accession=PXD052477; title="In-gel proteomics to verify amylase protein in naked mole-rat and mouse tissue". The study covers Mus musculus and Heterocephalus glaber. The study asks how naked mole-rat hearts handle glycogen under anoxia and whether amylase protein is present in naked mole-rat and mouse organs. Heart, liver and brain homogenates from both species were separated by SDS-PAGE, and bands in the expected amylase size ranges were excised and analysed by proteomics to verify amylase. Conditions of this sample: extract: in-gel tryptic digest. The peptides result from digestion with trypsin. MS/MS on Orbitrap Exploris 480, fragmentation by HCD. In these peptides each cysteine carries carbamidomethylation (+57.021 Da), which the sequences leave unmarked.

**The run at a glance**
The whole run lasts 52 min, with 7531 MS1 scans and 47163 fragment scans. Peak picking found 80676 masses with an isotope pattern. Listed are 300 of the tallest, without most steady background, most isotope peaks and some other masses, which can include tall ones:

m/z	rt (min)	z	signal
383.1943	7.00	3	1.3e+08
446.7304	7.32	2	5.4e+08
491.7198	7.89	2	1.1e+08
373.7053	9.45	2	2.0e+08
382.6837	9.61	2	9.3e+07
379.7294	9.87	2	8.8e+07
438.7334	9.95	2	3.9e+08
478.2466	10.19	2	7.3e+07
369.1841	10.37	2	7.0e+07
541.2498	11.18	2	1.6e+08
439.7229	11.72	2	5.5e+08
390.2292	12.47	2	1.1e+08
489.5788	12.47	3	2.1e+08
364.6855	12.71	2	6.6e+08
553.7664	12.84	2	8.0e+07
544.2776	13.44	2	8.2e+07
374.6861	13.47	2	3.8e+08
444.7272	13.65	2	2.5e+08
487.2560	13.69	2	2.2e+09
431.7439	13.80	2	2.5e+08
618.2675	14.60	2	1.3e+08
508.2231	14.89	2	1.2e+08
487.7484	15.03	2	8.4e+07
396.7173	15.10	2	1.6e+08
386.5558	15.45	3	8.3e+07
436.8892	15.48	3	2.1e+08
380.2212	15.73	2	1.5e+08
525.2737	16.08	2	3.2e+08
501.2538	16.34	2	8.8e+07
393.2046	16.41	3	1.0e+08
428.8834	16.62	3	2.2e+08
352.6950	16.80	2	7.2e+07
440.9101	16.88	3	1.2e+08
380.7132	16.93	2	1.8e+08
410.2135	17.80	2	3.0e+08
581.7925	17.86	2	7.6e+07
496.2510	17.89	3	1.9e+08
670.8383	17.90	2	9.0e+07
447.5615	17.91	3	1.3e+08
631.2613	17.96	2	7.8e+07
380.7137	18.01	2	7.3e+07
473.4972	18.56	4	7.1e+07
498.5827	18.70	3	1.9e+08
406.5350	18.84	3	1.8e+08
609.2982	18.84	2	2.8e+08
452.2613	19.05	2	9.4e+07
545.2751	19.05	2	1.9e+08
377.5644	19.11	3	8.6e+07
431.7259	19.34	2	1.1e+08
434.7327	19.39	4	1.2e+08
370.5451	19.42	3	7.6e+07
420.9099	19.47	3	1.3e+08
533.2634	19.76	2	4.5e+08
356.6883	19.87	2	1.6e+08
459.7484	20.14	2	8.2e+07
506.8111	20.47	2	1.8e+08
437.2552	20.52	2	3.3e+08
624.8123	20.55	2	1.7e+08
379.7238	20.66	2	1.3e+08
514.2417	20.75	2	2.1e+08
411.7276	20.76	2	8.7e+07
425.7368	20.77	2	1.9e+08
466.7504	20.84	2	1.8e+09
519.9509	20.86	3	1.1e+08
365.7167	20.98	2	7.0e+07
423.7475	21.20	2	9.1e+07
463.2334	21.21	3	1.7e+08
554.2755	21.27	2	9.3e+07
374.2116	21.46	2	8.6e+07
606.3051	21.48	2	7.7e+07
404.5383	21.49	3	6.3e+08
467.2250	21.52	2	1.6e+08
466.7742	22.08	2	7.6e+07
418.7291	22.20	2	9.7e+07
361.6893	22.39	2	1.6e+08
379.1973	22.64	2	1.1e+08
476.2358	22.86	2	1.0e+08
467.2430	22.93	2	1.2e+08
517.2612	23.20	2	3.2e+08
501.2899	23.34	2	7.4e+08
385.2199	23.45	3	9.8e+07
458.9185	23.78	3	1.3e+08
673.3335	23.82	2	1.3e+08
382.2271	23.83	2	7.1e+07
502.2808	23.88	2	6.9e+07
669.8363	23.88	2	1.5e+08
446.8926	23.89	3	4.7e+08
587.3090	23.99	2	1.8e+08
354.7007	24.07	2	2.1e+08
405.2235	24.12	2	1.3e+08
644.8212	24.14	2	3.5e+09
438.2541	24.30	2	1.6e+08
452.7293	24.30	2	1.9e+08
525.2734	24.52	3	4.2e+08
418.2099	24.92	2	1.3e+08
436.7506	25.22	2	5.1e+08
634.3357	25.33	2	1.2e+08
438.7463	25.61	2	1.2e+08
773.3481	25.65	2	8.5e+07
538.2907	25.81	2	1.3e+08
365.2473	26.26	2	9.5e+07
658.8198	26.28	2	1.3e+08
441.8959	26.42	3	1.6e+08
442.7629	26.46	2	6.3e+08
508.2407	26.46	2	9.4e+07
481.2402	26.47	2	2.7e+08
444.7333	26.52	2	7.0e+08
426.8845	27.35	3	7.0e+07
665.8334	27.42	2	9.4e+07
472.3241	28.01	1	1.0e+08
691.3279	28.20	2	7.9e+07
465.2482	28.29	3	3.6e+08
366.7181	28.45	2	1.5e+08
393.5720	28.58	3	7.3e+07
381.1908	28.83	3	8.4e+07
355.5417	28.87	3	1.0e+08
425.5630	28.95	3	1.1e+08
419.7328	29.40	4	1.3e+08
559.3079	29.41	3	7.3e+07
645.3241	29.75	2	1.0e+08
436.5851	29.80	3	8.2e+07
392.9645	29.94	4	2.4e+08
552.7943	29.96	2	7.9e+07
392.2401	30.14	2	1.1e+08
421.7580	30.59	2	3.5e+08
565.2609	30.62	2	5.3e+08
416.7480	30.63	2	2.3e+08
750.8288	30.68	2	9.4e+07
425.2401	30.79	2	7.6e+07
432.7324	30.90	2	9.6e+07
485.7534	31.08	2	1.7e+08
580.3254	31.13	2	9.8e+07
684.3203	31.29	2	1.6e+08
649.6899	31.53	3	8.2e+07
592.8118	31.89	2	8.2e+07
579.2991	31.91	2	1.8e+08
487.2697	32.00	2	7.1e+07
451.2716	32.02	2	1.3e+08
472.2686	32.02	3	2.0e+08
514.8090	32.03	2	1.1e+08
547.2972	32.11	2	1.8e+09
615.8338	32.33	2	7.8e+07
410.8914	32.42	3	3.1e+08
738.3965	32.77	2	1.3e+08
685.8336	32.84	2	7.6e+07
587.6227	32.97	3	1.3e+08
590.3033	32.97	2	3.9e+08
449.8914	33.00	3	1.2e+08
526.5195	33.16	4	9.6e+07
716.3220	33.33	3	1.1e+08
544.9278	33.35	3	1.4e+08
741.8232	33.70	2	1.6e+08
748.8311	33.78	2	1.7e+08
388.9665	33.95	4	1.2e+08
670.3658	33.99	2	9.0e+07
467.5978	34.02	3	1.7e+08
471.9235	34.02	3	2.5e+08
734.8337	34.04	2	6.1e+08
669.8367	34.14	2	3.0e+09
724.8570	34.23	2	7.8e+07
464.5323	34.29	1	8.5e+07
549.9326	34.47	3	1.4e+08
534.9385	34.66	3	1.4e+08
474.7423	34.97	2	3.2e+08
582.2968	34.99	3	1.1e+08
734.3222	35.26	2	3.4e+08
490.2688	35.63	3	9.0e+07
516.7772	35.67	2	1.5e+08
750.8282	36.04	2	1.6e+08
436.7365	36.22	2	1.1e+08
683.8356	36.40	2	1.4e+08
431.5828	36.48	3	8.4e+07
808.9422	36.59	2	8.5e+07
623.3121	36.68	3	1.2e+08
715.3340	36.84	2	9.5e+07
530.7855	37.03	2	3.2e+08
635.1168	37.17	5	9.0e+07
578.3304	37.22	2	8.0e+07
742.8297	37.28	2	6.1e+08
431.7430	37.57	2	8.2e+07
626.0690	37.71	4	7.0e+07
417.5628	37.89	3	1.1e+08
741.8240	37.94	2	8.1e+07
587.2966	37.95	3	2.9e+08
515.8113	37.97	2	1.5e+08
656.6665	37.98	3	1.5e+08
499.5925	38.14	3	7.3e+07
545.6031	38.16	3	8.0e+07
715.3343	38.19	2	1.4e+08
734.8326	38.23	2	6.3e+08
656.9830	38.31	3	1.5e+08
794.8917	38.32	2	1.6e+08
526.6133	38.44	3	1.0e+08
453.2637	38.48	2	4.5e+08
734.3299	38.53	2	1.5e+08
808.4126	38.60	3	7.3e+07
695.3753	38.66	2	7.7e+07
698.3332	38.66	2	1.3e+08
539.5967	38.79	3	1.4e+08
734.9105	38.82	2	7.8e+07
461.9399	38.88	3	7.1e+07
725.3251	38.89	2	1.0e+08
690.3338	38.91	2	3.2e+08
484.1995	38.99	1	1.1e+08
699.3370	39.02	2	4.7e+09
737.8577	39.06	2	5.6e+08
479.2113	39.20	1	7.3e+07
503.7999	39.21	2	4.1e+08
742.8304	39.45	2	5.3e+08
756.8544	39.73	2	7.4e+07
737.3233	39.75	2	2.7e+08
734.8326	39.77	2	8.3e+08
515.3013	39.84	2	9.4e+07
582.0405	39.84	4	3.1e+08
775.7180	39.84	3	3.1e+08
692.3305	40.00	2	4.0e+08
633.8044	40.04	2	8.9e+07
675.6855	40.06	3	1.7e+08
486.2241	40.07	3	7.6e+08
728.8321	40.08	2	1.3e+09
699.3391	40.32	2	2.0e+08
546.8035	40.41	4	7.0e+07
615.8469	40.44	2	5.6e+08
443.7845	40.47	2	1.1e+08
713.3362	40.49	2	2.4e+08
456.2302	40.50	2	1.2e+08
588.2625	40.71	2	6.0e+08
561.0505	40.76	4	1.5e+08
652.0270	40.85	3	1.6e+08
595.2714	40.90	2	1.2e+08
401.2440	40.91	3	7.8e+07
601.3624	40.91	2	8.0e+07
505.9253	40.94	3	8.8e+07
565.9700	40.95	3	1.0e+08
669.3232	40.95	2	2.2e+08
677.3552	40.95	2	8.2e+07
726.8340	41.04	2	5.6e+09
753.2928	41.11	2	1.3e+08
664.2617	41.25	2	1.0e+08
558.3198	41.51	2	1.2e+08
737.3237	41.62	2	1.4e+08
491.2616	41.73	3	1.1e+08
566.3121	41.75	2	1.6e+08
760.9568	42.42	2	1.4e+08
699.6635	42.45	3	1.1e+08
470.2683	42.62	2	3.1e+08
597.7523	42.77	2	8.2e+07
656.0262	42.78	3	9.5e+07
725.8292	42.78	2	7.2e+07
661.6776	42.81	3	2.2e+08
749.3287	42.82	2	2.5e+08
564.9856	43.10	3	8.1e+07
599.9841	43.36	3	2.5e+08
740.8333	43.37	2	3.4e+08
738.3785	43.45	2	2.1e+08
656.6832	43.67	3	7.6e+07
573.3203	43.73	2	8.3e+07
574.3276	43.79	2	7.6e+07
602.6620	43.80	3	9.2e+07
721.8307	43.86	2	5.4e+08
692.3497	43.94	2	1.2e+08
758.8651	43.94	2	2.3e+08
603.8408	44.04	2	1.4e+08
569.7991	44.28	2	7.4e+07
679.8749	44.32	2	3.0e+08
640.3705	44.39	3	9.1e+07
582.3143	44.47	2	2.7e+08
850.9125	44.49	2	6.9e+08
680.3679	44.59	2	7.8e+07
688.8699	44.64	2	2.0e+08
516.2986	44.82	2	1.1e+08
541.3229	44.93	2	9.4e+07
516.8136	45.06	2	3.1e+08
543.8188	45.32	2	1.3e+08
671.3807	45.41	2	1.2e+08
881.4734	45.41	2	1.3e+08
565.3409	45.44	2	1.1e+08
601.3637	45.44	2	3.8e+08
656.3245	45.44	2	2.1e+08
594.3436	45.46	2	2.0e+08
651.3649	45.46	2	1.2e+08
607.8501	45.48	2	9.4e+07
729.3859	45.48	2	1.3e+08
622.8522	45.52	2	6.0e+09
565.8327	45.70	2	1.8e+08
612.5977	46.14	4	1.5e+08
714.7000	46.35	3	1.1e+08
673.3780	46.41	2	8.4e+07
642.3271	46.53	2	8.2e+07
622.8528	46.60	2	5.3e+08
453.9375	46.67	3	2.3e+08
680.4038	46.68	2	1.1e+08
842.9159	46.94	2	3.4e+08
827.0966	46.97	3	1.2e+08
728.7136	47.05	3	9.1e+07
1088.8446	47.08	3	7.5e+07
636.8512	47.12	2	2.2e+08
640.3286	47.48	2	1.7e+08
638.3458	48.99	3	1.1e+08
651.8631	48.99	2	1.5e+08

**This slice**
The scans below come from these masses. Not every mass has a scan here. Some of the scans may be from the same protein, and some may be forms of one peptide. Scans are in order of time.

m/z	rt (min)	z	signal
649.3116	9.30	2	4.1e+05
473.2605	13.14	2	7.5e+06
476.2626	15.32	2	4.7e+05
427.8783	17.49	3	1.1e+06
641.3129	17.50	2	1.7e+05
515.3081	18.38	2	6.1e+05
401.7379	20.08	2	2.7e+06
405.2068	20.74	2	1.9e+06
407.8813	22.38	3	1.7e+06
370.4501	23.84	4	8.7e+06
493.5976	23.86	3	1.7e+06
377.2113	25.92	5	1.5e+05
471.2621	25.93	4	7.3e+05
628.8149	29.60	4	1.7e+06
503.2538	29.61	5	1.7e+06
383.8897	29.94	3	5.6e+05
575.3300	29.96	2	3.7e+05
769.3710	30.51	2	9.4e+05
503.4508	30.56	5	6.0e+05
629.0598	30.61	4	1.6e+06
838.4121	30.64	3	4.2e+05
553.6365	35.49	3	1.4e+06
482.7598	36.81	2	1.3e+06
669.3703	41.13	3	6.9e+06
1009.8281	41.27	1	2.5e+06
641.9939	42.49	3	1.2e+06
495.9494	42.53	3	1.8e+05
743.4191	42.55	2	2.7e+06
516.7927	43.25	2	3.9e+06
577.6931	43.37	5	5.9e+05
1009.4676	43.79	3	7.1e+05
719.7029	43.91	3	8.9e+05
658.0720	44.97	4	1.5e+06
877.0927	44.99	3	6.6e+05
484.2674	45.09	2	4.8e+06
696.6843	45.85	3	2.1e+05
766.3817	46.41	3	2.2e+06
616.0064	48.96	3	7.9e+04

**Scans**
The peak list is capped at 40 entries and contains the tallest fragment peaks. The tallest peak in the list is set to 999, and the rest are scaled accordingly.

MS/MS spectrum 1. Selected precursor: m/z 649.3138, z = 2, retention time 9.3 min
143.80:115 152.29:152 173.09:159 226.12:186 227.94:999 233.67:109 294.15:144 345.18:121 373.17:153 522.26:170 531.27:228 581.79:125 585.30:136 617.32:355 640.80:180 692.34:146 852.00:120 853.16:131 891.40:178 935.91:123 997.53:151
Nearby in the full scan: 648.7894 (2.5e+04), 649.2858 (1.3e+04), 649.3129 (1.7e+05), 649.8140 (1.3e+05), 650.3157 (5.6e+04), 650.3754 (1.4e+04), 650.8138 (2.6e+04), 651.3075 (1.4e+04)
Assignments: {"173.09": "b2", "226.12": "b3-H2O", "294.15": "y2", "345.18": "a4", "373.17": "b4", "522.26": "y4", "640.80": "p-NH3 2+", "891.40": "b8"}
ID: ATAEQM(+15.99)KDIM(+15.99)K
Confidence: near certain

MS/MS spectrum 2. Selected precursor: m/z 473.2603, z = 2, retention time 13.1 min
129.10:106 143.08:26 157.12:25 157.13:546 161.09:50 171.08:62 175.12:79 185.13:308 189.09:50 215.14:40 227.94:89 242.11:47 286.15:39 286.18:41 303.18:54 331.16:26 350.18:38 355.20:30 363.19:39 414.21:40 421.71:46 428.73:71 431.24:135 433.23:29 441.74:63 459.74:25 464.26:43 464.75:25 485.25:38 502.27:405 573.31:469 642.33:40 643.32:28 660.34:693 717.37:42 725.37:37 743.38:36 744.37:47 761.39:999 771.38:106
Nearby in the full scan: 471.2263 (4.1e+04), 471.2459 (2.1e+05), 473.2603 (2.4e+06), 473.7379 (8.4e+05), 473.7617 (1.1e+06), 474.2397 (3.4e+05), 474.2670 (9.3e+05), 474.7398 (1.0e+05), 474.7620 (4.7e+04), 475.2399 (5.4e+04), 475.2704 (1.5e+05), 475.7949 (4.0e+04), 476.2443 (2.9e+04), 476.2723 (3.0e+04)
Assignments: {"143.08": "AA internal", "157.13": "a2", "161.09": "TS-CO internal", "171.08": "TS-H2O internal", "175.12": "y1", "185.13": "b2", "189.09": "TS internal", "215.14": "LT internal", "286.15": "y2-NH3", "286.18": "b3", "303.18": "y2", "331.16": "TSAA internal", "355.20": "b4-H2O", "414.21": "y3-NH3", "428.73": "y8-H2O 2+", "431.24": "y3", "464.26": "p-H2O 2+", "464.75": "p-NH3 2+", "485.25": "y4-NH3", "502.27": "y4", "573.31": "y5", "642.33": "y6-H2O", "643.32": "y6-NH3", "660.34": "y6", "743.38": "y7-H2O", "744.37": "y7-NH3", "761.39": "y7"}
ID: ALTSAAQQR
Confidence: near certain

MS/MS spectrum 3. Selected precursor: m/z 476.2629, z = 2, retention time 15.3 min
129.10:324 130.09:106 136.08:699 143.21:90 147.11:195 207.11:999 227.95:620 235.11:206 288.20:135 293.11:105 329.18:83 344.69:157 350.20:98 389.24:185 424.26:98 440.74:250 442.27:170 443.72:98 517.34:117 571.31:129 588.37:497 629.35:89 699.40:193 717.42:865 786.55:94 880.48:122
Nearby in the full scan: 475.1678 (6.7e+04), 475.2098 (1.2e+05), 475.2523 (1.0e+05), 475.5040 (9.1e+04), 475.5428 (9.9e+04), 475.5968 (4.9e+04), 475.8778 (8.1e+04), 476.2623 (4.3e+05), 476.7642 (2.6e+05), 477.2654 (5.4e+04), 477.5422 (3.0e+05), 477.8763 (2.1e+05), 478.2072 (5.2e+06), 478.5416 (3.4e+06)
Assignments: {"129.10": "y1-H2O", "130.09": "y1-NH3", "136.08": "immonium Y", "147.11": "y1", "207.11": "a2", "235.11": "b2", "293.11": "YE internal", "389.24": "y3", "440.74": "y7 2+", "442.27": "EAKL internal", "517.34": "y4", "588.37": "y5", "699.40": "y6-H2O", "717.42": "y6", "880.48": "y7"}
ID: AYEAKLEK
Confidence: near certain

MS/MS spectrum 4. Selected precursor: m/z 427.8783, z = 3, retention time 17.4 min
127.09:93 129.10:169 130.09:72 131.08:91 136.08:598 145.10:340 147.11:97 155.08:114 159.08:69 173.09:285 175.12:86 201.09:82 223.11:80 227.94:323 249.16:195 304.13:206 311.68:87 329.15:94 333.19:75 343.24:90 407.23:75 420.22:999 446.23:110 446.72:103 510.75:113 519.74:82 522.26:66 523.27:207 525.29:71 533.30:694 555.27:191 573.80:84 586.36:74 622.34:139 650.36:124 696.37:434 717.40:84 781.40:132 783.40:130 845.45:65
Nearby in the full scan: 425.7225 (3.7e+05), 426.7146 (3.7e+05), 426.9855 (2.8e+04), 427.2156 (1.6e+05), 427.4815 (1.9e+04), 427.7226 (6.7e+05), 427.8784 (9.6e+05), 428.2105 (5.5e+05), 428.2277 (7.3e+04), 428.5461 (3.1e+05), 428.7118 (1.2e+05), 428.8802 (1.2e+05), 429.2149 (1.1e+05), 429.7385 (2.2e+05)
Assignments: {"129.10": "y1-H2O", "130.09": "y1-NH3", "145.10": "a2", "147.11": "y1", "155.08": "b2-H2O", "173.09": "b2", "329.15": "AEQ internal", "343.24": "y3-CH4SO", "407.23": "y3", "446.23": "y7-H2O 2+", "446.72": "y7-NH3 2+", "510.75": "y8-H2O 2+", "522.26": "y4", "523.27": "y9-CH4SO 2+", "555.27": "y9 2+", "586.36": "y5-CH4SO", "650.36": "y5", "781.40": "y6", "845.45": "y7-CH4SO"}
ID: ATAEQMKDIM(+15.99)K
Confidence: near certain
Likely also present: ASYISSAR/2 at m/z 427.72, with b2 159.08, y1 175.12, y3 333.19, y4 420.22, y5 533.30, y6 696.37, y7 783.40

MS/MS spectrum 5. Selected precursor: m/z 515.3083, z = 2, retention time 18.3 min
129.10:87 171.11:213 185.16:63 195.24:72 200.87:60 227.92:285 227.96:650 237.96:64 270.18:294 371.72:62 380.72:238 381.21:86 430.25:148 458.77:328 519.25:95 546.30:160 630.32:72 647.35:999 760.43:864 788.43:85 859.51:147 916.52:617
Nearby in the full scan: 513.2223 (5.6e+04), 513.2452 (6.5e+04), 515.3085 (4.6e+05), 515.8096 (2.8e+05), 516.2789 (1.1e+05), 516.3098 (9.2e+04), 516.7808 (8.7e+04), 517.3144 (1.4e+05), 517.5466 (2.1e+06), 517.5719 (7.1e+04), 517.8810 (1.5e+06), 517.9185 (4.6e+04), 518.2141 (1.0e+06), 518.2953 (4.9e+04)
Assignments: {"129.10": "y1-H2O", "171.11": "b2", "270.18": "b3", "380.72": "y6 2+", "430.25": "y7 2+", "458.77": "y8 2+", "546.30": "y4", "630.32": "y5-NH3", "647.35": "y5", "760.43": "y6", "859.51": "y7", "916.52": "y8"}
ID: IGVITNREK
Confidence: near certain

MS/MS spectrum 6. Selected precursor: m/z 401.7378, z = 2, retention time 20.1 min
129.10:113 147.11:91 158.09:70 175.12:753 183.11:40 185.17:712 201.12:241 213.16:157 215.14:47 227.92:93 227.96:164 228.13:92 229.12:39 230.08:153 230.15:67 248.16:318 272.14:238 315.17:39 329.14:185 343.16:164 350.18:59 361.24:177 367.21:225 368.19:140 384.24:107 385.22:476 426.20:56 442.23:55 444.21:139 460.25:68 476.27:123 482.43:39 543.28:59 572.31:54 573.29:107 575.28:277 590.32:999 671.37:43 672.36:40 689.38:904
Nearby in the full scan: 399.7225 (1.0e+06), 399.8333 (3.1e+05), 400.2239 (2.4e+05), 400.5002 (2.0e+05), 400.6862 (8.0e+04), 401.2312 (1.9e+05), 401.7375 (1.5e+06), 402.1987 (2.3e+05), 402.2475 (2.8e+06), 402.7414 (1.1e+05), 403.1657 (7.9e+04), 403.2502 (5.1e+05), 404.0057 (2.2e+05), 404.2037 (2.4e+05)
Assignments: {"129.10": "y1-H2O", "147.11": "y1", "185.17": "a2", "201.12": "DL-CO internal", "213.16": "b2", "215.14": "LT internal", "229.12": "DL internal", "230.08": "ND internal", "230.15": "y2-H2O", "248.16": "y2", "329.14": "VND internal", "343.16": "NDL internal", "361.24": "y3", "442.23": "b4", "476.27": "y4", "572.31": "y5-H2O", "573.29": "y5-NH3", "590.32": "y5", "671.37": "y6-H2O", "672.36": "y6-NH3", "689.38": "y6"}
ID: IVNDLTK
Confidence: near certain

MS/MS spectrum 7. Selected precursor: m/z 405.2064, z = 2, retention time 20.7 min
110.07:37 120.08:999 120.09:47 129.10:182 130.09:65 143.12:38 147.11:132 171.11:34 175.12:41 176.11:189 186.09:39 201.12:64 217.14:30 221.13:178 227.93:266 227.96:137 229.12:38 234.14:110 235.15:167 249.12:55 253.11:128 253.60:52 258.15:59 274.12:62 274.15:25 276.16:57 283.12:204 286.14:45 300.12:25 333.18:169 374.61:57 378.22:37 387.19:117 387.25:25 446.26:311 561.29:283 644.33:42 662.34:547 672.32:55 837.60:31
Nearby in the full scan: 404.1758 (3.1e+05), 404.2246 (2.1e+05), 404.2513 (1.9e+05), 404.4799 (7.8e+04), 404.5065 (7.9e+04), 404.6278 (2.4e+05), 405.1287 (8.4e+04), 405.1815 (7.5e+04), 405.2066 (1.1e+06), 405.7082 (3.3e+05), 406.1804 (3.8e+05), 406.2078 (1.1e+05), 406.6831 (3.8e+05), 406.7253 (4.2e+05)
Assignments: {"120.08": "immonium F", "129.10": "y1-H2O", "130.09": "y1-NH3", "143.12": "LG-CO internal", "147.11": "y1", "171.11": "LG internal", "201.12": "DL-CO internal", "221.13": "a2", "229.12": "DL internal", "249.12": "b2", "258.15": "y2-H2O", "276.16": "y2", "286.14": "DLG internal", "333.18": "y3", "387.19": "TDLG internal", "446.26": "y4", "561.29": "y5", "644.33": "y6-H2O", "662.34": "y6"}
ID: FTDLGEK
Confidence: near certain

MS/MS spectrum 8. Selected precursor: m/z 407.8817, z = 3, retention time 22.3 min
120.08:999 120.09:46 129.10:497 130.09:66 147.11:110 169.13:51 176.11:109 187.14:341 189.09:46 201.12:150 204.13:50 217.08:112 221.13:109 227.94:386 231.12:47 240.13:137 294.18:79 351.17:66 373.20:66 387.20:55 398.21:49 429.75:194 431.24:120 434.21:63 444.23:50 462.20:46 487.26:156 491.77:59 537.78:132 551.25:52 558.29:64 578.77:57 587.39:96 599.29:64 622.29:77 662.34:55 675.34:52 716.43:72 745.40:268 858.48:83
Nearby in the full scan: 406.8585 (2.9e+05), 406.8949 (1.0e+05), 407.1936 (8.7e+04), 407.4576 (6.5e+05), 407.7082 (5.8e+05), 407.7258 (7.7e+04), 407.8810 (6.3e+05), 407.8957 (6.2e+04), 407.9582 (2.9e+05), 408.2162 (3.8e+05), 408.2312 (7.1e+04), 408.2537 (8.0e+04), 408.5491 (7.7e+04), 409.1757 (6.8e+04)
Relative to scan 7, this peptide measures about 412.23 Da heavier. Recurring here: that scan's y1. Moved by the same mass: scan 7's y3 to 745.40 (y6 here), y4 to 858.48 (y7 here).
Assignments: {"120.08": "immonium F", "129.10": "y1-H2O", "130.09": "y1-NH3", "147.11": "y1", "189.09": "TD-CO internal", "217.08": "TD internal", "221.13": "a2", "294.18": "y2", "373.20": "y6 2+", "387.20": "b7-H2O 2+", "429.75": "y7 2+", "431.24": "y3", "487.26": "y8 2+", "537.78": "y9 2+", "745.40": "y6", "858.48": "y7"}
ID: FTDLGEKHFK
Confidence: near certain

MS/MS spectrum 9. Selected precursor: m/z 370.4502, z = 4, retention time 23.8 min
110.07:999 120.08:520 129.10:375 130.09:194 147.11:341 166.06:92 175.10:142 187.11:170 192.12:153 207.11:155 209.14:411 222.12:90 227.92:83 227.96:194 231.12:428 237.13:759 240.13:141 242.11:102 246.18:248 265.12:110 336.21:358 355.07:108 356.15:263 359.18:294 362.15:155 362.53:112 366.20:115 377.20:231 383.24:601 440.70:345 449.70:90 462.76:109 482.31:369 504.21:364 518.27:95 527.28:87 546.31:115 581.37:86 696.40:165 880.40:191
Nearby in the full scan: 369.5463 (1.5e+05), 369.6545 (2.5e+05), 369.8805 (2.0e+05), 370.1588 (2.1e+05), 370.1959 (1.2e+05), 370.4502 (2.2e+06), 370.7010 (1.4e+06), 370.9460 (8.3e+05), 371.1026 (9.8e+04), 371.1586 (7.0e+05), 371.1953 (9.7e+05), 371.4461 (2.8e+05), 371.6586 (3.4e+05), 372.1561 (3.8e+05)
Assignments: {"110.07": "immonium H", "120.08": "immonium F", "129.10": "y1-H2O", "130.09": "y1-NH3", "147.11": "y1", "192.12": "y3 2+", "209.14": "VH-CO internal", "237.13": "VH internal", "240.13": "b2-H2O", "242.11": "PGS internal", "246.18": "y2", "336.21": "VVH internal", "377.20": "b3-H2O", "383.24": "y3", "440.70": "b8-H2O 2+", "449.70": "b8 2+", "482.31": "y4", "504.21": "PGSFD internal", "581.37": "y5", "696.40": "y6", "880.40": "b8-H2O"}
ID: EKHPGSFDVVHVK
Confidence: near certain

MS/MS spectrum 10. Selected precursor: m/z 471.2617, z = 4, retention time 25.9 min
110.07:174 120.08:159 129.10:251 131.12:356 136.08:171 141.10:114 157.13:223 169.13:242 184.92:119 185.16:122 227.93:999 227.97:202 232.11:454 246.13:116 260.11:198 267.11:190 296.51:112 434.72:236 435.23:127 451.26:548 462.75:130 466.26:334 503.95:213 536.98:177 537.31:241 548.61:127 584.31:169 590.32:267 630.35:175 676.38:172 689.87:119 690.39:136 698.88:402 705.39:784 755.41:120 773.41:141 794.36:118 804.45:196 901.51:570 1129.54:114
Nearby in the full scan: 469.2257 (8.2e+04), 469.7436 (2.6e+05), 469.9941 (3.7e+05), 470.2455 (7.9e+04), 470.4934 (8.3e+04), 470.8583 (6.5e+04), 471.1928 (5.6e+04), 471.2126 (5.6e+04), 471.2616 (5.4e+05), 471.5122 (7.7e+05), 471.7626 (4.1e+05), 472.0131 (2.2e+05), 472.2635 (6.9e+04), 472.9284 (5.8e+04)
Assignments: {"110.07": "immonium H", "129.10": "y1-H2O", "232.11": "CV-CO internal", "246.13": "a2", "260.11": "CV internal", "267.11": "HE internal", "451.26": "y8 2+", "466.26": "y12 3+", "503.95": "y13 3+", "536.98": "y14 3+", "590.32": "y15 3+", "630.35": "y11 2+", "689.87": "y12-H2O 2+", "698.88": "y12 2+", "705.39": "y6", "755.41": "y13 2+", "804.45": "y7", "901.51": "y8"}
ID: LCVLHEKTPVSDRVTK
Confidence: near certain

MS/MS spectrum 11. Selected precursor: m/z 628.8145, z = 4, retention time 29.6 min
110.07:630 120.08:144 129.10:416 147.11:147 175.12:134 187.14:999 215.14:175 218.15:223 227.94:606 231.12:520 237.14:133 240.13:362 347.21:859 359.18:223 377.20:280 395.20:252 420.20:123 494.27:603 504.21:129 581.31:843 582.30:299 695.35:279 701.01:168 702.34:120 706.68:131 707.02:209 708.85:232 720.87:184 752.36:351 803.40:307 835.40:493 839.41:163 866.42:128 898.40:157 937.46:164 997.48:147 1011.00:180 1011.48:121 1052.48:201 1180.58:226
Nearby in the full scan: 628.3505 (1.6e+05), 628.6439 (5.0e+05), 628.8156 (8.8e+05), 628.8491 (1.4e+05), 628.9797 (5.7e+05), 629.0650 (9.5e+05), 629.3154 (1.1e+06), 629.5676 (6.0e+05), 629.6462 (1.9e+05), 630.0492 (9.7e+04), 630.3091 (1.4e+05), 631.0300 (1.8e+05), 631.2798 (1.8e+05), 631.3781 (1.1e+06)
Assignments: {"110.07": "immonium H", "120.08": "immonium F", "175.12": "y1", "237.14": "VH internal", "240.13": "b2-H2O", "347.21": "y3", "377.20": "b3-H2O", "395.20": "b3", "494.27": "y4", "504.21": "PGSFD internal", "581.31": "y5", "695.35": "y6", "706.68": "y20 3+", "708.85": "y13 2+", "752.36": "y7", "866.42": "y8", "898.40": "b8", "937.46": "y9", "997.48": "b9", "1011.00": "y19 2+", "1052.48": "y10", "1180.58": "y11"}
ID: EKHPGSFDVVHVKDANGNSFATR
Confidence: near certain

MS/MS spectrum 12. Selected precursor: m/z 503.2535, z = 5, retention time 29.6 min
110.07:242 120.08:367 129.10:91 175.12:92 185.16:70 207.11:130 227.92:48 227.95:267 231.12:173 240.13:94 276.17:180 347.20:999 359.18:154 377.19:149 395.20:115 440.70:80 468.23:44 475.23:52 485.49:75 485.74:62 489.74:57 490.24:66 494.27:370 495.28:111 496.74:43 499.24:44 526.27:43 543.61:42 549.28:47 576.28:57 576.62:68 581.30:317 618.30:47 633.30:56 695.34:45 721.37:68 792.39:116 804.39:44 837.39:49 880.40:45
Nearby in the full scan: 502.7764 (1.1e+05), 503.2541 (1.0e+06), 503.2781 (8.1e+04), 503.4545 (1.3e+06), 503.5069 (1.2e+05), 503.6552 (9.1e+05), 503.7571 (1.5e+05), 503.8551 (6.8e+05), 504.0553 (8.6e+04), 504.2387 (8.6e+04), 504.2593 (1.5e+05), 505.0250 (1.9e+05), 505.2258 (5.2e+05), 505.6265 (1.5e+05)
The same neutral mass as scan 11, at another charge and at about the same time. The peaks in common include scan 11's b3, y1, y3, y4, y5 and y6.
Assignments: {"110.07": "immonium H", "120.08": "immonium F", "175.12": "y1", "240.13": "b2-H2O", "276.17": "y2", "347.20": "y3", "377.19": "b3-H2O", "395.20": "b3", "440.70": "b8-H2O 2+", "475.23": "b4-NH3", "490.24": "b9-H2O 2+", "494.27": "y4", "499.24": "b9 2+", "549.28": "b5", "581.30": "y5", "618.30": "b6-H2O", "695.34": "y6", "880.40": "b8-H2O"}
ID: EKHPGSFDVVHVKDANGNSFATR
Confidence: very likely

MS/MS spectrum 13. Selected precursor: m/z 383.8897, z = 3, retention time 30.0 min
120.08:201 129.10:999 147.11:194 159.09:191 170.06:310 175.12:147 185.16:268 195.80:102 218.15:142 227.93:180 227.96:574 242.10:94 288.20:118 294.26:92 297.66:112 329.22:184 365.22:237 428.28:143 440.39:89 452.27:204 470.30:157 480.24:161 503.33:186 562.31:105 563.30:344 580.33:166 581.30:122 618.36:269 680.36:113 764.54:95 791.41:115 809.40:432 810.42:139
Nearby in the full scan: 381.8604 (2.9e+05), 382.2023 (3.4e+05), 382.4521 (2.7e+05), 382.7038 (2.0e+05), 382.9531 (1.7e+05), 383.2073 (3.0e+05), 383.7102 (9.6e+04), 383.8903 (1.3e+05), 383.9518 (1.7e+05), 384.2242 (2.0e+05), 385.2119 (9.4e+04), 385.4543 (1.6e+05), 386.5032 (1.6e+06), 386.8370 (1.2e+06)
Assignments: {"120.08": "immonium F", "129.10": "y1-H2O", "147.11": "y1", "185.16": "a2", "218.15": "y2", "365.22": "y3", "470.30": "b4", "480.24": "y4", "581.30": "y5", "680.36": "y6", "809.40": "y7"}
ID: LVKEVTDFAK
Confidence: near certain

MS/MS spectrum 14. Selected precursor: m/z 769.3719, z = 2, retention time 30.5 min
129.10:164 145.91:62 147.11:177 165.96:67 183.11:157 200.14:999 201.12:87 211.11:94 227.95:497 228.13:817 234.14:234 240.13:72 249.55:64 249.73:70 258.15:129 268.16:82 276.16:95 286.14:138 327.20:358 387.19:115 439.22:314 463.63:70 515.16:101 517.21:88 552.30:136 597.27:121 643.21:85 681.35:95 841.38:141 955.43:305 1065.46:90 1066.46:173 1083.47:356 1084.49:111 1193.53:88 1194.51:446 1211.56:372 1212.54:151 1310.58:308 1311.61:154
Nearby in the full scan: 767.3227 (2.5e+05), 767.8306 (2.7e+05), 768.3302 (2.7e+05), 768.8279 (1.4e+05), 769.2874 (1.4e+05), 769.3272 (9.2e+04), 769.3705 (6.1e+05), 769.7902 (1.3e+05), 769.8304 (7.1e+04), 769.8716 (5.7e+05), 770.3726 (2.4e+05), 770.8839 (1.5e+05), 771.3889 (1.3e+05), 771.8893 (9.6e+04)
Assignments: {"129.10": "y1-H2O", "147.11": "y1", "200.14": "a2", "211.11": "b2-NH3", "228.13": "b2", "258.15": "y2-H2O", "276.16": "y2", "327.20": "b3", "439.22": "y3", "517.21": "NCEL internal", "552.30": "y4", "597.27": "y9-H2O 2+", "681.35": "y5", "841.38": "y6", "955.43": "y7", "1065.46": "y8-H2O", "1066.46": "y8-NH3", "1083.47": "y8", "1193.53": "y9-H2O", "1194.51": "y9-NH3"}
ID: NLVQQNCELYEK
Confidence: near certain

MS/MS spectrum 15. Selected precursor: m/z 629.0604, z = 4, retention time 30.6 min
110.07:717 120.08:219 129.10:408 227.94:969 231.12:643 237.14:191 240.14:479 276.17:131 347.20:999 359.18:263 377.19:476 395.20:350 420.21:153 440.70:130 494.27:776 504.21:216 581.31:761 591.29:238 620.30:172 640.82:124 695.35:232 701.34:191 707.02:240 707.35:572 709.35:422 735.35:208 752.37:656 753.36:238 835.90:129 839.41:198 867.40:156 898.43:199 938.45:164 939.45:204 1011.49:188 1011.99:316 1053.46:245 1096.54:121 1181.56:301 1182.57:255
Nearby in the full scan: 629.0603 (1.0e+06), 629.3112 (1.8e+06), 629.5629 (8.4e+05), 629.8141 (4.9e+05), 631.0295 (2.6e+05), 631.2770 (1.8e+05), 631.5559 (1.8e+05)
Compared with scan 12, the neutral mass is about 0.98 Da heavier. The peaks in common include scan 12's b3, y2, y3, y4, y5 and y6.
Assignments: {"110.07": "immonium H", "120.08": "immonium F", "237.14": "VH internal", "240.14": "b2-H2O", "276.17": "y2", "347.20": "y3", "377.19": "b3-H2O", "395.20": "b3", "440.70": "b8-H2O 2+", "494.27": "y4", "504.21": "PGSFD internal", "581.31": "y5", "591.29": "y11 2+", "640.82": "y12 2+", "695.35": "y6", "707.02": "y20 3+", "707.35": "y20 3+ iso1", "709.35": "y13 2+", "735.35": "y7-NH3", "752.37": "y7", "867.40": "y8", "938.45": "y9", "939.45": "y17 2+", "1011.49": "y19 2+", "1011.99": "y19 2+ iso1", "1053.46": "y10", "1096.54": "b10", "1181.56": "y11"}
ID: EKHPGSFDVVHVKDAN(+0.98)GNSFATR
Confidence: near certain

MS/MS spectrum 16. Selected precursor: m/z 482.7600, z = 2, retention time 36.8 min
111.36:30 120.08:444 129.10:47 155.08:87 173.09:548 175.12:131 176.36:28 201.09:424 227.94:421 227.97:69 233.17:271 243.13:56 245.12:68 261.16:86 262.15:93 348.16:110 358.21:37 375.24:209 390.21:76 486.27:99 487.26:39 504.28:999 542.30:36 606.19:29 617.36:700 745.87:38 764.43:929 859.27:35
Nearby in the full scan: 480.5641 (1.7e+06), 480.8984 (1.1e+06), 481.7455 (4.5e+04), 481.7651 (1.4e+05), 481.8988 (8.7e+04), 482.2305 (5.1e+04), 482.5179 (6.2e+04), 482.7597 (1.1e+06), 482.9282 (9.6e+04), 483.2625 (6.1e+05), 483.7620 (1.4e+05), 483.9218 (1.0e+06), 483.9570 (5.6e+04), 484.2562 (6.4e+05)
Assignments: {"120.08": "immonium F", "173.09": "a2", "175.12": "y1", "201.09": "b2", "233.17": "FI-CO internal", "243.13": "IE internal", "245.12": "y2-NH3", "261.16": "FI internal", "262.15": "y2", "348.16": "b3", "358.21": "y3-NH3", "375.24": "y3", "486.27": "y4-H2O", "487.26": "y4-NH3", "504.28": "y4", "617.36": "y5", "764.43": "y6"}
ID: AEFIEISR
Confidence: near certain

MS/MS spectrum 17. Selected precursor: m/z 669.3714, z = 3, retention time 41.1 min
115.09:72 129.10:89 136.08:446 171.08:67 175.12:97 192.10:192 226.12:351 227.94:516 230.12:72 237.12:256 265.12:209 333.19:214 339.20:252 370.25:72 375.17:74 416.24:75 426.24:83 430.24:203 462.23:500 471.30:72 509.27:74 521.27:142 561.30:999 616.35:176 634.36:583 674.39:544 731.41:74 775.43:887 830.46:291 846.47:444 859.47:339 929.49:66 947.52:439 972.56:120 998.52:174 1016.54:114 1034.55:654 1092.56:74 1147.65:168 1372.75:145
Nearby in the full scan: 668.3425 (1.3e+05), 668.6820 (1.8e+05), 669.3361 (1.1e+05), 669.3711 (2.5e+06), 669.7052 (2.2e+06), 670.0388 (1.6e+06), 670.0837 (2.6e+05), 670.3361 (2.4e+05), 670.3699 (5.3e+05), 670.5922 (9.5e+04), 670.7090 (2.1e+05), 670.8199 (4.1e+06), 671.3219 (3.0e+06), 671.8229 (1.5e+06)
Assignments: {"136.08": "immonium Y", "175.12": "y1", "226.12": "PQ internal", "230.12": "TQ internal", "237.12": "a2", "265.12": "b2", "333.19": "y3", "339.20": "IPQ internal", "370.25": "QKI internal", "375.17": "b3-H2O", "426.24": "PQIS internal", "430.24": "b7 2+", "462.23": "y4", "471.30": "TQKI internal", "509.27": "y10-NH3 2+", "521.27": "b4", "561.30": "y5", "616.35": "b5-H2O", "634.36": "b5", "674.39": "y6", "731.41": "b6", "775.43": "y7", "846.47": "y8", "859.47": "b7", "947.52": "y9", "972.56": "b8", "1016.54": "y10-H2O", "1034.55": "y10", "1147.65": "y11", "1372.75": "y13"}
ID: YTQKIPQISTATLVEASR
Confidence: near certain

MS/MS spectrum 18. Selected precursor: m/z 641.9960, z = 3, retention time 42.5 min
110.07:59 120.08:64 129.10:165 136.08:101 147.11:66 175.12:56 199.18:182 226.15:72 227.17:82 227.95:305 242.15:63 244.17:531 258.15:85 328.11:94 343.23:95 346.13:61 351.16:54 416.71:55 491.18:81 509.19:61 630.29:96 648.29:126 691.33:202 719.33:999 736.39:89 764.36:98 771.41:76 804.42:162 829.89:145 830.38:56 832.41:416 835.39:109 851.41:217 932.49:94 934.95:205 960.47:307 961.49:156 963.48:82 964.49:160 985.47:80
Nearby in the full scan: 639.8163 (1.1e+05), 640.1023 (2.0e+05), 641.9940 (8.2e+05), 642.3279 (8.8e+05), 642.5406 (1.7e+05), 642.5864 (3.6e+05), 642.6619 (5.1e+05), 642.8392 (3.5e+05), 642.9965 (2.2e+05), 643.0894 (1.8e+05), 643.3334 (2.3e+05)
Assignments: {"120.08": "immonium F", "129.10": "y1-H2O", "136.08": "immonium Y", "147.11": "y1", "226.15": "y2-H2O", "242.15": "LQ internal", "244.17": "y2", "328.11": "DET-H2O internal", "343.23": "y3", "346.13": "DET internal", "351.16": "b6-H2O 2+", "416.71": "b7 2+", "509.19": "DETY internal", "630.29": "b5-H2O", "648.29": "b5", "691.33": "a6", "719.33": "b6", "736.39": "y6", "804.42": "a7", "832.41": "b7", "851.41": "y7", "960.47": "b8"}
ID: RPCFSALQLDETYVPK
Confidence: near certain

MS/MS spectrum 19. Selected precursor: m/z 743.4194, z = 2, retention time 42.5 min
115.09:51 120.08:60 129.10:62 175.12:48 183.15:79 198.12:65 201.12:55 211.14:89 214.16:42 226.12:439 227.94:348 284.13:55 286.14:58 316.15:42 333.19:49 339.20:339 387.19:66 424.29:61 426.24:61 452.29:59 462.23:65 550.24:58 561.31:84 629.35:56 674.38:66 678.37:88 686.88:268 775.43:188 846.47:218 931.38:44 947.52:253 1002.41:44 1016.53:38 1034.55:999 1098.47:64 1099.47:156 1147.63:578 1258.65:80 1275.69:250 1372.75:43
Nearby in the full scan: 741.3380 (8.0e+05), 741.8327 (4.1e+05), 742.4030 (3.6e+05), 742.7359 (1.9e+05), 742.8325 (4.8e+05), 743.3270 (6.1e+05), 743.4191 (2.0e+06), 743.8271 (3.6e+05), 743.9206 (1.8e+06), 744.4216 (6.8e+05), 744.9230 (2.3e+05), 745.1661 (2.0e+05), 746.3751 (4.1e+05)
Against scan 17, this peptide measures about 520.27 Da lighter. Shared peaks include scan 17's y5, y6, y7, y8, y9, y10, y11 and y13. Moved by the same mass: that scan's b6 to 211.14 (b2 here), b7 to 339.20 (b3 here), b8 to 452.29 (b4 here).
Assignments: {"175.12": "y1", "183.15": "a2", "198.12": "PQ-CO internal", "201.12": "IS internal", "211.14": "b2", "226.12": "PQ internal", "333.19": "y3", "339.20": "b3", "387.19": "VEAS internal", "424.29": "a4", "426.24": "PQIS internal", "452.29": "b4", "462.23": "y4", "561.31": "y5", "629.35": "y12-H2O 2+", "674.38": "y6", "678.37": "y13-NH3 2+", "686.88": "y13 2+", "775.43": "y7", "846.47": "y8", "947.52": "y9", "1016.53": "y10-H2O", "1034.55": "y10", "1147.63": "y11", "1275.69": "y12", "1372.75": "y13"}
ID: IPQISTATLVEASR
Confidence: near certain

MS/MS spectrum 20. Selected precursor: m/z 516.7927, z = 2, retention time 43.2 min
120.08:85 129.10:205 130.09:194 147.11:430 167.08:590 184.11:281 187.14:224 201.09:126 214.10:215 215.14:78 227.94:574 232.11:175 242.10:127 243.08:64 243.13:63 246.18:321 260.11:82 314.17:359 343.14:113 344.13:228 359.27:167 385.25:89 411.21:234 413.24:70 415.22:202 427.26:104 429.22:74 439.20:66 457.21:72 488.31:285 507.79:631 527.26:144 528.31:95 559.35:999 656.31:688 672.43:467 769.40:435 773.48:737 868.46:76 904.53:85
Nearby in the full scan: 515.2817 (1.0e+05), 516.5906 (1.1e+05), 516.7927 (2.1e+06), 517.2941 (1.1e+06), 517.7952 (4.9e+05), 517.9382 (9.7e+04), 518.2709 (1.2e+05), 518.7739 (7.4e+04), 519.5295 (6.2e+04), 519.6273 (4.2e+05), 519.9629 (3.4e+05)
Assignments: {"129.10": "y1-H2O", "130.09": "y1-NH3", "147.11": "y1", "187.14": "TL-CO internal", "201.09": "AE internal", "215.14": "TL internal", "232.11": "a2", "242.10": "b2-H2O", "243.08": "b2-NH3", "243.13": "EL internal", "246.18": "y2", "260.11": "b2", "314.17": "LAE internal", "343.14": "b3-H2O", "344.13": "b3-NH3", "359.27": "y3", "413.24": "AELV internal", "415.22": "TLAE internal", "427.26": "LAEL internal", "457.21": "b4-NH3", "488.31": "y4", "507.79": "p-H2O 2+", "527.26": "b5-H2O", "559.35": "y5", "656.31": "b6-H2O", "672.43": "y6", "769.40": "b7-H2O", "773.48": "y7", "868.46": "b8-H2O"}
ID: QMTLAELVK
Confidence: near certain

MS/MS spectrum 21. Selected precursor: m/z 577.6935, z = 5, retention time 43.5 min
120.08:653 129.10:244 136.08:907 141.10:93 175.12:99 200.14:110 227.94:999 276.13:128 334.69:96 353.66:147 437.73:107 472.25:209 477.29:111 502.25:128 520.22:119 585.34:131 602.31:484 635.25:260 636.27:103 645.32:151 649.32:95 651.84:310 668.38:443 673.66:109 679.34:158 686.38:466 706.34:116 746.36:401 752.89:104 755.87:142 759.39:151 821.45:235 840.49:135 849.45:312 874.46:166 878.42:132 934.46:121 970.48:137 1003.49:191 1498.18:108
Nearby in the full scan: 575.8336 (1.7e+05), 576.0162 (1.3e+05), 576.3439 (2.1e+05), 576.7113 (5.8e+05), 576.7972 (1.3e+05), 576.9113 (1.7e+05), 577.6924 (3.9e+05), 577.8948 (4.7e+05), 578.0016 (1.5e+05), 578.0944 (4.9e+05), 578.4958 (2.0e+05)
Assignments: {"120.08": "b2-NH3 2+", "136.08": "immonium Y", "175.12": "y1", "276.13": "AGF internal", "334.69": "b6-H2O 2+", "437.73": "y7 2+", "472.25": "b4", "502.25": "y8 2+", "520.22": "PAGFM(+15.99) internal", "585.34": "b5", "602.31": "y10 2+", "635.25": "PAGFM(+15.99)D internal", "645.32": "y5", "651.84": "y11 2+", "668.38": "b6-H2O", "679.34": "y18 3+", "686.38": "b6", "746.36": "y6", "849.45": "b7", "874.46": "y7", "934.46": "y16 2+", "1003.49": "y8"}
ID: VRTDITYPAGFM(+15.99)DVVSIEKTGEHFR
Confidence: near certain

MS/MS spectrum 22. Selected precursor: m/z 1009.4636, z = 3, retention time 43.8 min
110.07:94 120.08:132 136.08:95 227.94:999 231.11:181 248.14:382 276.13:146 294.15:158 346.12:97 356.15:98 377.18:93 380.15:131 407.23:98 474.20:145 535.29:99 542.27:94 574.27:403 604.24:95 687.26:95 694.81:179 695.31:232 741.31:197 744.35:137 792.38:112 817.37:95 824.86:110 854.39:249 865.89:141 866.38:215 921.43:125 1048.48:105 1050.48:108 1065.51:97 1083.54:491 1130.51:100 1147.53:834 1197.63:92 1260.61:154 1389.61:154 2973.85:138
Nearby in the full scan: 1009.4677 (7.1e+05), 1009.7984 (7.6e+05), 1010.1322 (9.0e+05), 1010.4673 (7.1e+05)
Assignments: {"110.07": "immonium H", "120.08": "immonium F", "248.14": "a2", "276.13": "b2", "294.15": "y2", "346.12": "TDE internal", "377.18": "b3", "407.23": "y3", "474.20": "b4-H2O", "535.29": "y4", "542.27": "y9-CH4SO 2+", "574.27": "y9 2+", "604.24": "b5-NH3", "694.81": "b12-H2O 2+", "695.31": "b12-NH3 2+", "741.31": "PEEEQQ internal", "744.35": "b13-H2O 2+", "792.38": "y6", "824.86": "b14-NH3 2+", "921.43": "y7", "1050.48": "y8", "1065.51": "b9-H2O", "1130.51": "y9-NH3", "1147.53": "y9", "1260.61": "y10", "1389.61": "b12-NH3"}
ID: QFTDETFTIHADVCTLPEEEQQIM(+15.99)K
Confidence: very likely

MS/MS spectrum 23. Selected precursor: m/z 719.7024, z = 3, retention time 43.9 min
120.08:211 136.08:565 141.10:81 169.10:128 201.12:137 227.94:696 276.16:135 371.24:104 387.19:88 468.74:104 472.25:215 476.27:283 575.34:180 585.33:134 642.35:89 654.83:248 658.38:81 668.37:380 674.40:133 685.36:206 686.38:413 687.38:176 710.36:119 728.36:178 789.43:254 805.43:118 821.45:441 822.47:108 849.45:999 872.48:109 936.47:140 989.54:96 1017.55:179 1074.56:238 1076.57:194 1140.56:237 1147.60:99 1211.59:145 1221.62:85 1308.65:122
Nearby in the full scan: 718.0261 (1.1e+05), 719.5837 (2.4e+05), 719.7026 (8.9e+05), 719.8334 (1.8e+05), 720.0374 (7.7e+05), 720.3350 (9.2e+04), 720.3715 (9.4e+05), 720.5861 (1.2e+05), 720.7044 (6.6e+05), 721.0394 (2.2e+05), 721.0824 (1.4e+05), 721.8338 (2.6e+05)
Against scan 21, the neutral mass is about 727.35 Da lighter. Shared peaks include that scan's b4, b5, b6 and b7.
Assignments: {"120.08": "b2-NH3 2+", "136.08": "immonium Y", "141.10": "PA-CO internal", "169.10": "PA internal", "201.12": "SI internal", "276.16": "y2", "468.74": "y8 2+", "472.25": "b4", "476.27": "y4", "575.34": "y5", "585.33": "b5", "654.83": "y12 2+", "668.37": "b6-H2O", "674.40": "y6", "686.38": "b6", "789.43": "y7", "821.45": "a7", "849.45": "b7", "872.48": "y8-CH4SO", "936.47": "y8", "989.54": "a9", "1017.55": "b9", "1074.56": "b10", "1076.57": "y10-CH4SO", "1140.56": "y10", "1147.60": "y11-CH4SO", "1211.59": "y11", "1221.62": "b11", "1308.65": "y12"}
ID: VRTDITYPAGFM(+15.99)DVVSIEK
Confidence: near certain

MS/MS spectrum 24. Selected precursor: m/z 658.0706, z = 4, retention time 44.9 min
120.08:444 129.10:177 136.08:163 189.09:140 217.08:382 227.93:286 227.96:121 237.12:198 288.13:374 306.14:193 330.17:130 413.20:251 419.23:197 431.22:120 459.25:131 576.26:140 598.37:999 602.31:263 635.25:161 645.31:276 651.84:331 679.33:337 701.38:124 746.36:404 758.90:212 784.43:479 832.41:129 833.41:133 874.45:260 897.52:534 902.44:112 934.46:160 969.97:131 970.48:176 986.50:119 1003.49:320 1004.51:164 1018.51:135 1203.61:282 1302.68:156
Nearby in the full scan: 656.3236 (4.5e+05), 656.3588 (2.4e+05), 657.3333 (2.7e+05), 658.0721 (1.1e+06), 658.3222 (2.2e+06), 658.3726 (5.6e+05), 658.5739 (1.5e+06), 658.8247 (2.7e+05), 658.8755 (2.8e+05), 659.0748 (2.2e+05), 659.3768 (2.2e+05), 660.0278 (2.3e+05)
Relative to scan 21, this peptide measures about 255.18 Da lighter. The peaks in common include that scan's y5, y6, y7, y8, y10 2+, y11 2+, y16 2+ and y18 3+. Shifted by that mass: that scan's b4 to 217.08 (b2 here), b5 to 330.17 (b3 here).
Assignments: {"120.08": "immonium F", "136.08": "immonium Y", "189.09": "a2", "217.08": "b2", "330.17": "b3", "413.20": "b4-H2O", "431.22": "b4", "459.25": "y3", "576.26": "b5-H2O", "602.31": "y10 2+", "635.25": "PAGFM(+15.99)D internal", "645.31": "y5", "651.84": "y11 2+", "679.33": "y18 3+", "701.38": "y12 2+", "746.36": "y6", "758.90": "y13 2+", "832.41": "y14 2+", "874.45": "y7", "934.46": "y16 2+", "969.97": "y17 2+", "970.48": "y17 2+ iso1", "986.50": "y18-CH4SO 2+", "1003.49": "y8", "1018.51": "y18 2+", "1203.61": "y10", "1302.68": "y11"}
ID: TDITYPAGFM(+15.99)DVVSIEKTGEHFR
Confidence: near certain

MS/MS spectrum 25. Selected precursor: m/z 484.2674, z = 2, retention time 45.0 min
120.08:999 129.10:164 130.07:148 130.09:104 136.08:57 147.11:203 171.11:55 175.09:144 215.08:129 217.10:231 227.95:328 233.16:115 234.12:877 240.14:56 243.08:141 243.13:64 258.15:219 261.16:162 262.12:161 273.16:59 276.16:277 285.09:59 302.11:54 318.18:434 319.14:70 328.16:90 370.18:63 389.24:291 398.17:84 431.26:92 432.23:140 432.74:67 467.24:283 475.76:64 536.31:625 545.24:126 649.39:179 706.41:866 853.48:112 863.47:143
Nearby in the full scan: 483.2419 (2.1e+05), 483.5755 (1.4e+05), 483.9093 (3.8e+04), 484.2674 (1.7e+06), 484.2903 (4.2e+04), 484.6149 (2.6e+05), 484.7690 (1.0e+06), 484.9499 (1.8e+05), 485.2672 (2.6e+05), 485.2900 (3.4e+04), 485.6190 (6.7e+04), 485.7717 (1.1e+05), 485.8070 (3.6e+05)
Assignments: {"120.08": "immonium F", "129.10": "y1-H2O", "130.09": "y1-NH3", "147.11": "y1", "171.11": "GI internal", "233.16": "IF-CO internal", "234.12": "a2", "243.13": "LE internal", "258.15": "y2-H2O", "261.16": "IF internal", "262.12": "b2", "276.16": "y2", "302.11": "b3-NH3", "318.18": "FGI internal", "319.14": "b3", "389.24": "y3", "431.26": "GIFL internal", "536.31": "y4", "649.39": "y5", "706.41": "y6", "853.48": "y7"}
ID: NFGIFLEK
Confidence: near certain

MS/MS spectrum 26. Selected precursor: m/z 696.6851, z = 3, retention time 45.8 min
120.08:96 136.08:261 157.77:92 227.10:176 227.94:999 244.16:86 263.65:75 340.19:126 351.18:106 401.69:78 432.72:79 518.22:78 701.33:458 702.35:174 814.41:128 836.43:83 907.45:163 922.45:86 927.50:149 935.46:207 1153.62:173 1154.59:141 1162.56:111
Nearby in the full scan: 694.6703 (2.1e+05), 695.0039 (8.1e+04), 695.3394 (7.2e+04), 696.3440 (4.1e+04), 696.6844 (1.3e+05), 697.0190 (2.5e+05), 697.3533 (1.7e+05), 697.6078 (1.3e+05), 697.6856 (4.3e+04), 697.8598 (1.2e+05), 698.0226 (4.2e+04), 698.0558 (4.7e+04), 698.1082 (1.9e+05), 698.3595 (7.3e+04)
Assignments: {"120.08": "immonium F", "136.08": "immonium Y", "340.19": "PEL internal", "351.18": "b5 2+", "432.72": "b6 2+", "701.33": "y5", "814.41": "y6", "927.50": "y7", "935.46": "b7"}
ID: RHPYFYAPELLYYAER
Confidence: very likely

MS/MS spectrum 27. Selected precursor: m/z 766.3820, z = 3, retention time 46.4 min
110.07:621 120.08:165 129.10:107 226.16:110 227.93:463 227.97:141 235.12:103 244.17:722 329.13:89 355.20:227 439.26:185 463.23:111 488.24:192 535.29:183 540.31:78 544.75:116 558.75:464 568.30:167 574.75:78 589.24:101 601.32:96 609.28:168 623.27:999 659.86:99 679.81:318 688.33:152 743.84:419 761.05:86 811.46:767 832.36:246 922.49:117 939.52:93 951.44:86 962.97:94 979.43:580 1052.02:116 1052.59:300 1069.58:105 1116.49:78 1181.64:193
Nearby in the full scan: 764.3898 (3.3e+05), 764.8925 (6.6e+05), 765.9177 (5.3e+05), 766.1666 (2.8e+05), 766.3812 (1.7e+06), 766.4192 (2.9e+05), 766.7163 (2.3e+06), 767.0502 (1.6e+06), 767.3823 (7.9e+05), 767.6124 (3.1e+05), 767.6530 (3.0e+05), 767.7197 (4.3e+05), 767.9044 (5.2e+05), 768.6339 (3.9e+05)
Assignments: {"110.07": "immonium H", "120.08": "immonium F", "129.10": "y1-H2O", "226.16": "y2-H2O", "244.17": "y2", "329.13": "PAC internal", "355.20": "y3-H2O", "439.26": "PLID internal", "488.24": "y4", "558.75": "b10 2+", "568.30": "PLIDE internal", "589.24": "b5", "601.32": "y5", "623.27": "b11 2+", "679.81": "b12 2+", "743.84": "b13 2+", "811.46": "y7", "832.36": "b8", "922.49": "y8-NH3", "939.52": "y8", "951.44": "a9", "962.97": "b17 2+", "979.43": "b9", "1052.02": "y18 2+", "1052.59": "y9", "1116.49": "b10", "1181.64": "y10"}
ID: PPACYATAFHELQPLIDEPK
Confidence: near certain

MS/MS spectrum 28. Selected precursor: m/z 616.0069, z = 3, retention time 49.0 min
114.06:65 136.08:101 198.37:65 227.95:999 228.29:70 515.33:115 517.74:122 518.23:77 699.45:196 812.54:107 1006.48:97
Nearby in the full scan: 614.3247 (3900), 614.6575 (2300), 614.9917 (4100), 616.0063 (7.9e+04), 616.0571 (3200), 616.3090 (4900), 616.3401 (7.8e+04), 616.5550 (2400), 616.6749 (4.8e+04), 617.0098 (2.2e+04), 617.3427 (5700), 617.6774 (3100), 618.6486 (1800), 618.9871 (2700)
Assignments: {"136.08": "immonium Y", "515.33": "y4", "517.74": "b8 2+", "699.45": "y6", "812.54": "y7"}
ID: RLPCTENYLALILNR
Confidence: toss-up

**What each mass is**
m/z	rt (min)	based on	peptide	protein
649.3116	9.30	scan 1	ATAEQM(+15.99)KDIM(+15.99)K	Alb
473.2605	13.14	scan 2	ALTSAAQQR	Alb
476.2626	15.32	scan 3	AYEAKLEK	Alb
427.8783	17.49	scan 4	ATAEQMKDIM(+15.99)K	Alb
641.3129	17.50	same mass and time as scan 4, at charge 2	ATAEQMKDIM(+15.99)K	Alb
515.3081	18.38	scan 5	IGVITNREK	40S ribosomal protein S4 (A0AAX6P3Q7)
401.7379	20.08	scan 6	IVNDLTK	Alb
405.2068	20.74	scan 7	FTDLGEK	Alb
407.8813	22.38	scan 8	FTDLGEKHFK	Alb
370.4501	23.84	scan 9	EKHPGSFDVVHVK	40S ribosomal protein S4 (A0AAX6P3Q7)
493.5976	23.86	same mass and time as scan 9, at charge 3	EKHPGSFDVVHVK	40S ribosomal protein S4 (A0AAX6P3Q7)
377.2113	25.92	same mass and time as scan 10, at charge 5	LCVLHEKTPVSDRVTK	Alb
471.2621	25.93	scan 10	LCVLHEKTPVSDRVTK	Alb
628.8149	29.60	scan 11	EKHPGSFDVVHVKDANGNSFATR	40S ribosomal protein S4 (A0AAX6P3Q7)
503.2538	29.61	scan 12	EKHPGSFDVVHVKDANGNSFATR	40S ribosomal protein S4 (A0AAX6P3Q7)
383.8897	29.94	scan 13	LVKEVTDFAK	Alb
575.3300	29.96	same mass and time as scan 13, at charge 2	LVKEVTDFAK	Alb
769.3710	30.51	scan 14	NLVQQNCELYEK	Alb
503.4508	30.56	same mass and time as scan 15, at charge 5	EKHPGSFDVVHVKDAN(+0.98)GNSFATR	40S ribosomal protein S4 (A0AAX6P3Q7)
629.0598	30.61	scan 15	EKHPGSFDVVHVKDAN(+0.98)GNSFATR	40S ribosomal protein S4 (A0AAX6P3Q7)
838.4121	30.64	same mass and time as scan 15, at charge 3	EKHPGSFDVVHVKDAN(+0.98)GNSFATR	40S ribosomal protein S4 (A0AAX6P3Q7)
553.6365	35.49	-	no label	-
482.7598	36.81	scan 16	AEFIEISR	Alb
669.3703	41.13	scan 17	YTQKIPQISTATLVEASR	Alb
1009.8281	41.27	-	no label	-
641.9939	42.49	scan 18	RPCFSALQLDETYVPK	Alb
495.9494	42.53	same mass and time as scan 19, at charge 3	IPQISTATLVEASR	Alb
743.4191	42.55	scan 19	IPQISTATLVEASR	Alb
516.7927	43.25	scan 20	QMTLAELVK	Alb
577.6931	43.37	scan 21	VRTDITYPAGFM(+15.99)DVVSIEKTGEHFR	40S ribosomal protein S4 (A0AAX6P3Q7)
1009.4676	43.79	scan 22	QFTDETFTIHADVCTLPEEEQQIM(+15.99)K	Alb
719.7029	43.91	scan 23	VRTDITYPAGFM(+15.99)DVVSIEK	40S ribosomal protein S4 (A0AAX6P3Q7)
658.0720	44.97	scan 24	TDITYPAGFM(+15.99)DVVSIEKTGEHFR	40S ribosomal protein S4 (A0AAX6P3Q7)
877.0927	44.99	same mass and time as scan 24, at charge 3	TDITYPAGFM(+15.99)DVVSIEKTGEHFR	40S ribosomal protein S4 (A0AAX6P3Q7)
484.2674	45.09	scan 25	NFGIFLEK	Alb
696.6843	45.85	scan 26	RHPYFYAPELLYYAER	Alb
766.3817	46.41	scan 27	PPACYATAFHELQPLIDEPK	Alb
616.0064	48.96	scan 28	RLPCTENYLALILNR (uncertain)	Alb, if the peptide is right

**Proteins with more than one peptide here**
- Scans 1, 2, 3, 4, 6, 7, 8, 10, 13, 14, 16, 17, 18, 19, 20, 22, 25, 26 and 27: 18 peptides of Albumin (Alb, A0AAX6NVW4, Heterocephalus glaber). These scans cover residues 49-58, 80-89, 183-198, 227-235, 264-278, 390-397, 404-435, 449-466, 498-513, 523-572 and 577-595 of its 622 residues. Scan 28 may belong here too.
- Scans 5, 9, 11, 12, 15, 21, 23 and 24: 6 peptides of 40S ribosomal protein S4 (LOC101706577, A0AAX6P3Q7, Heterocephalus glaber). These scans cover residues 88-112 and 204-233 of its 275 residues.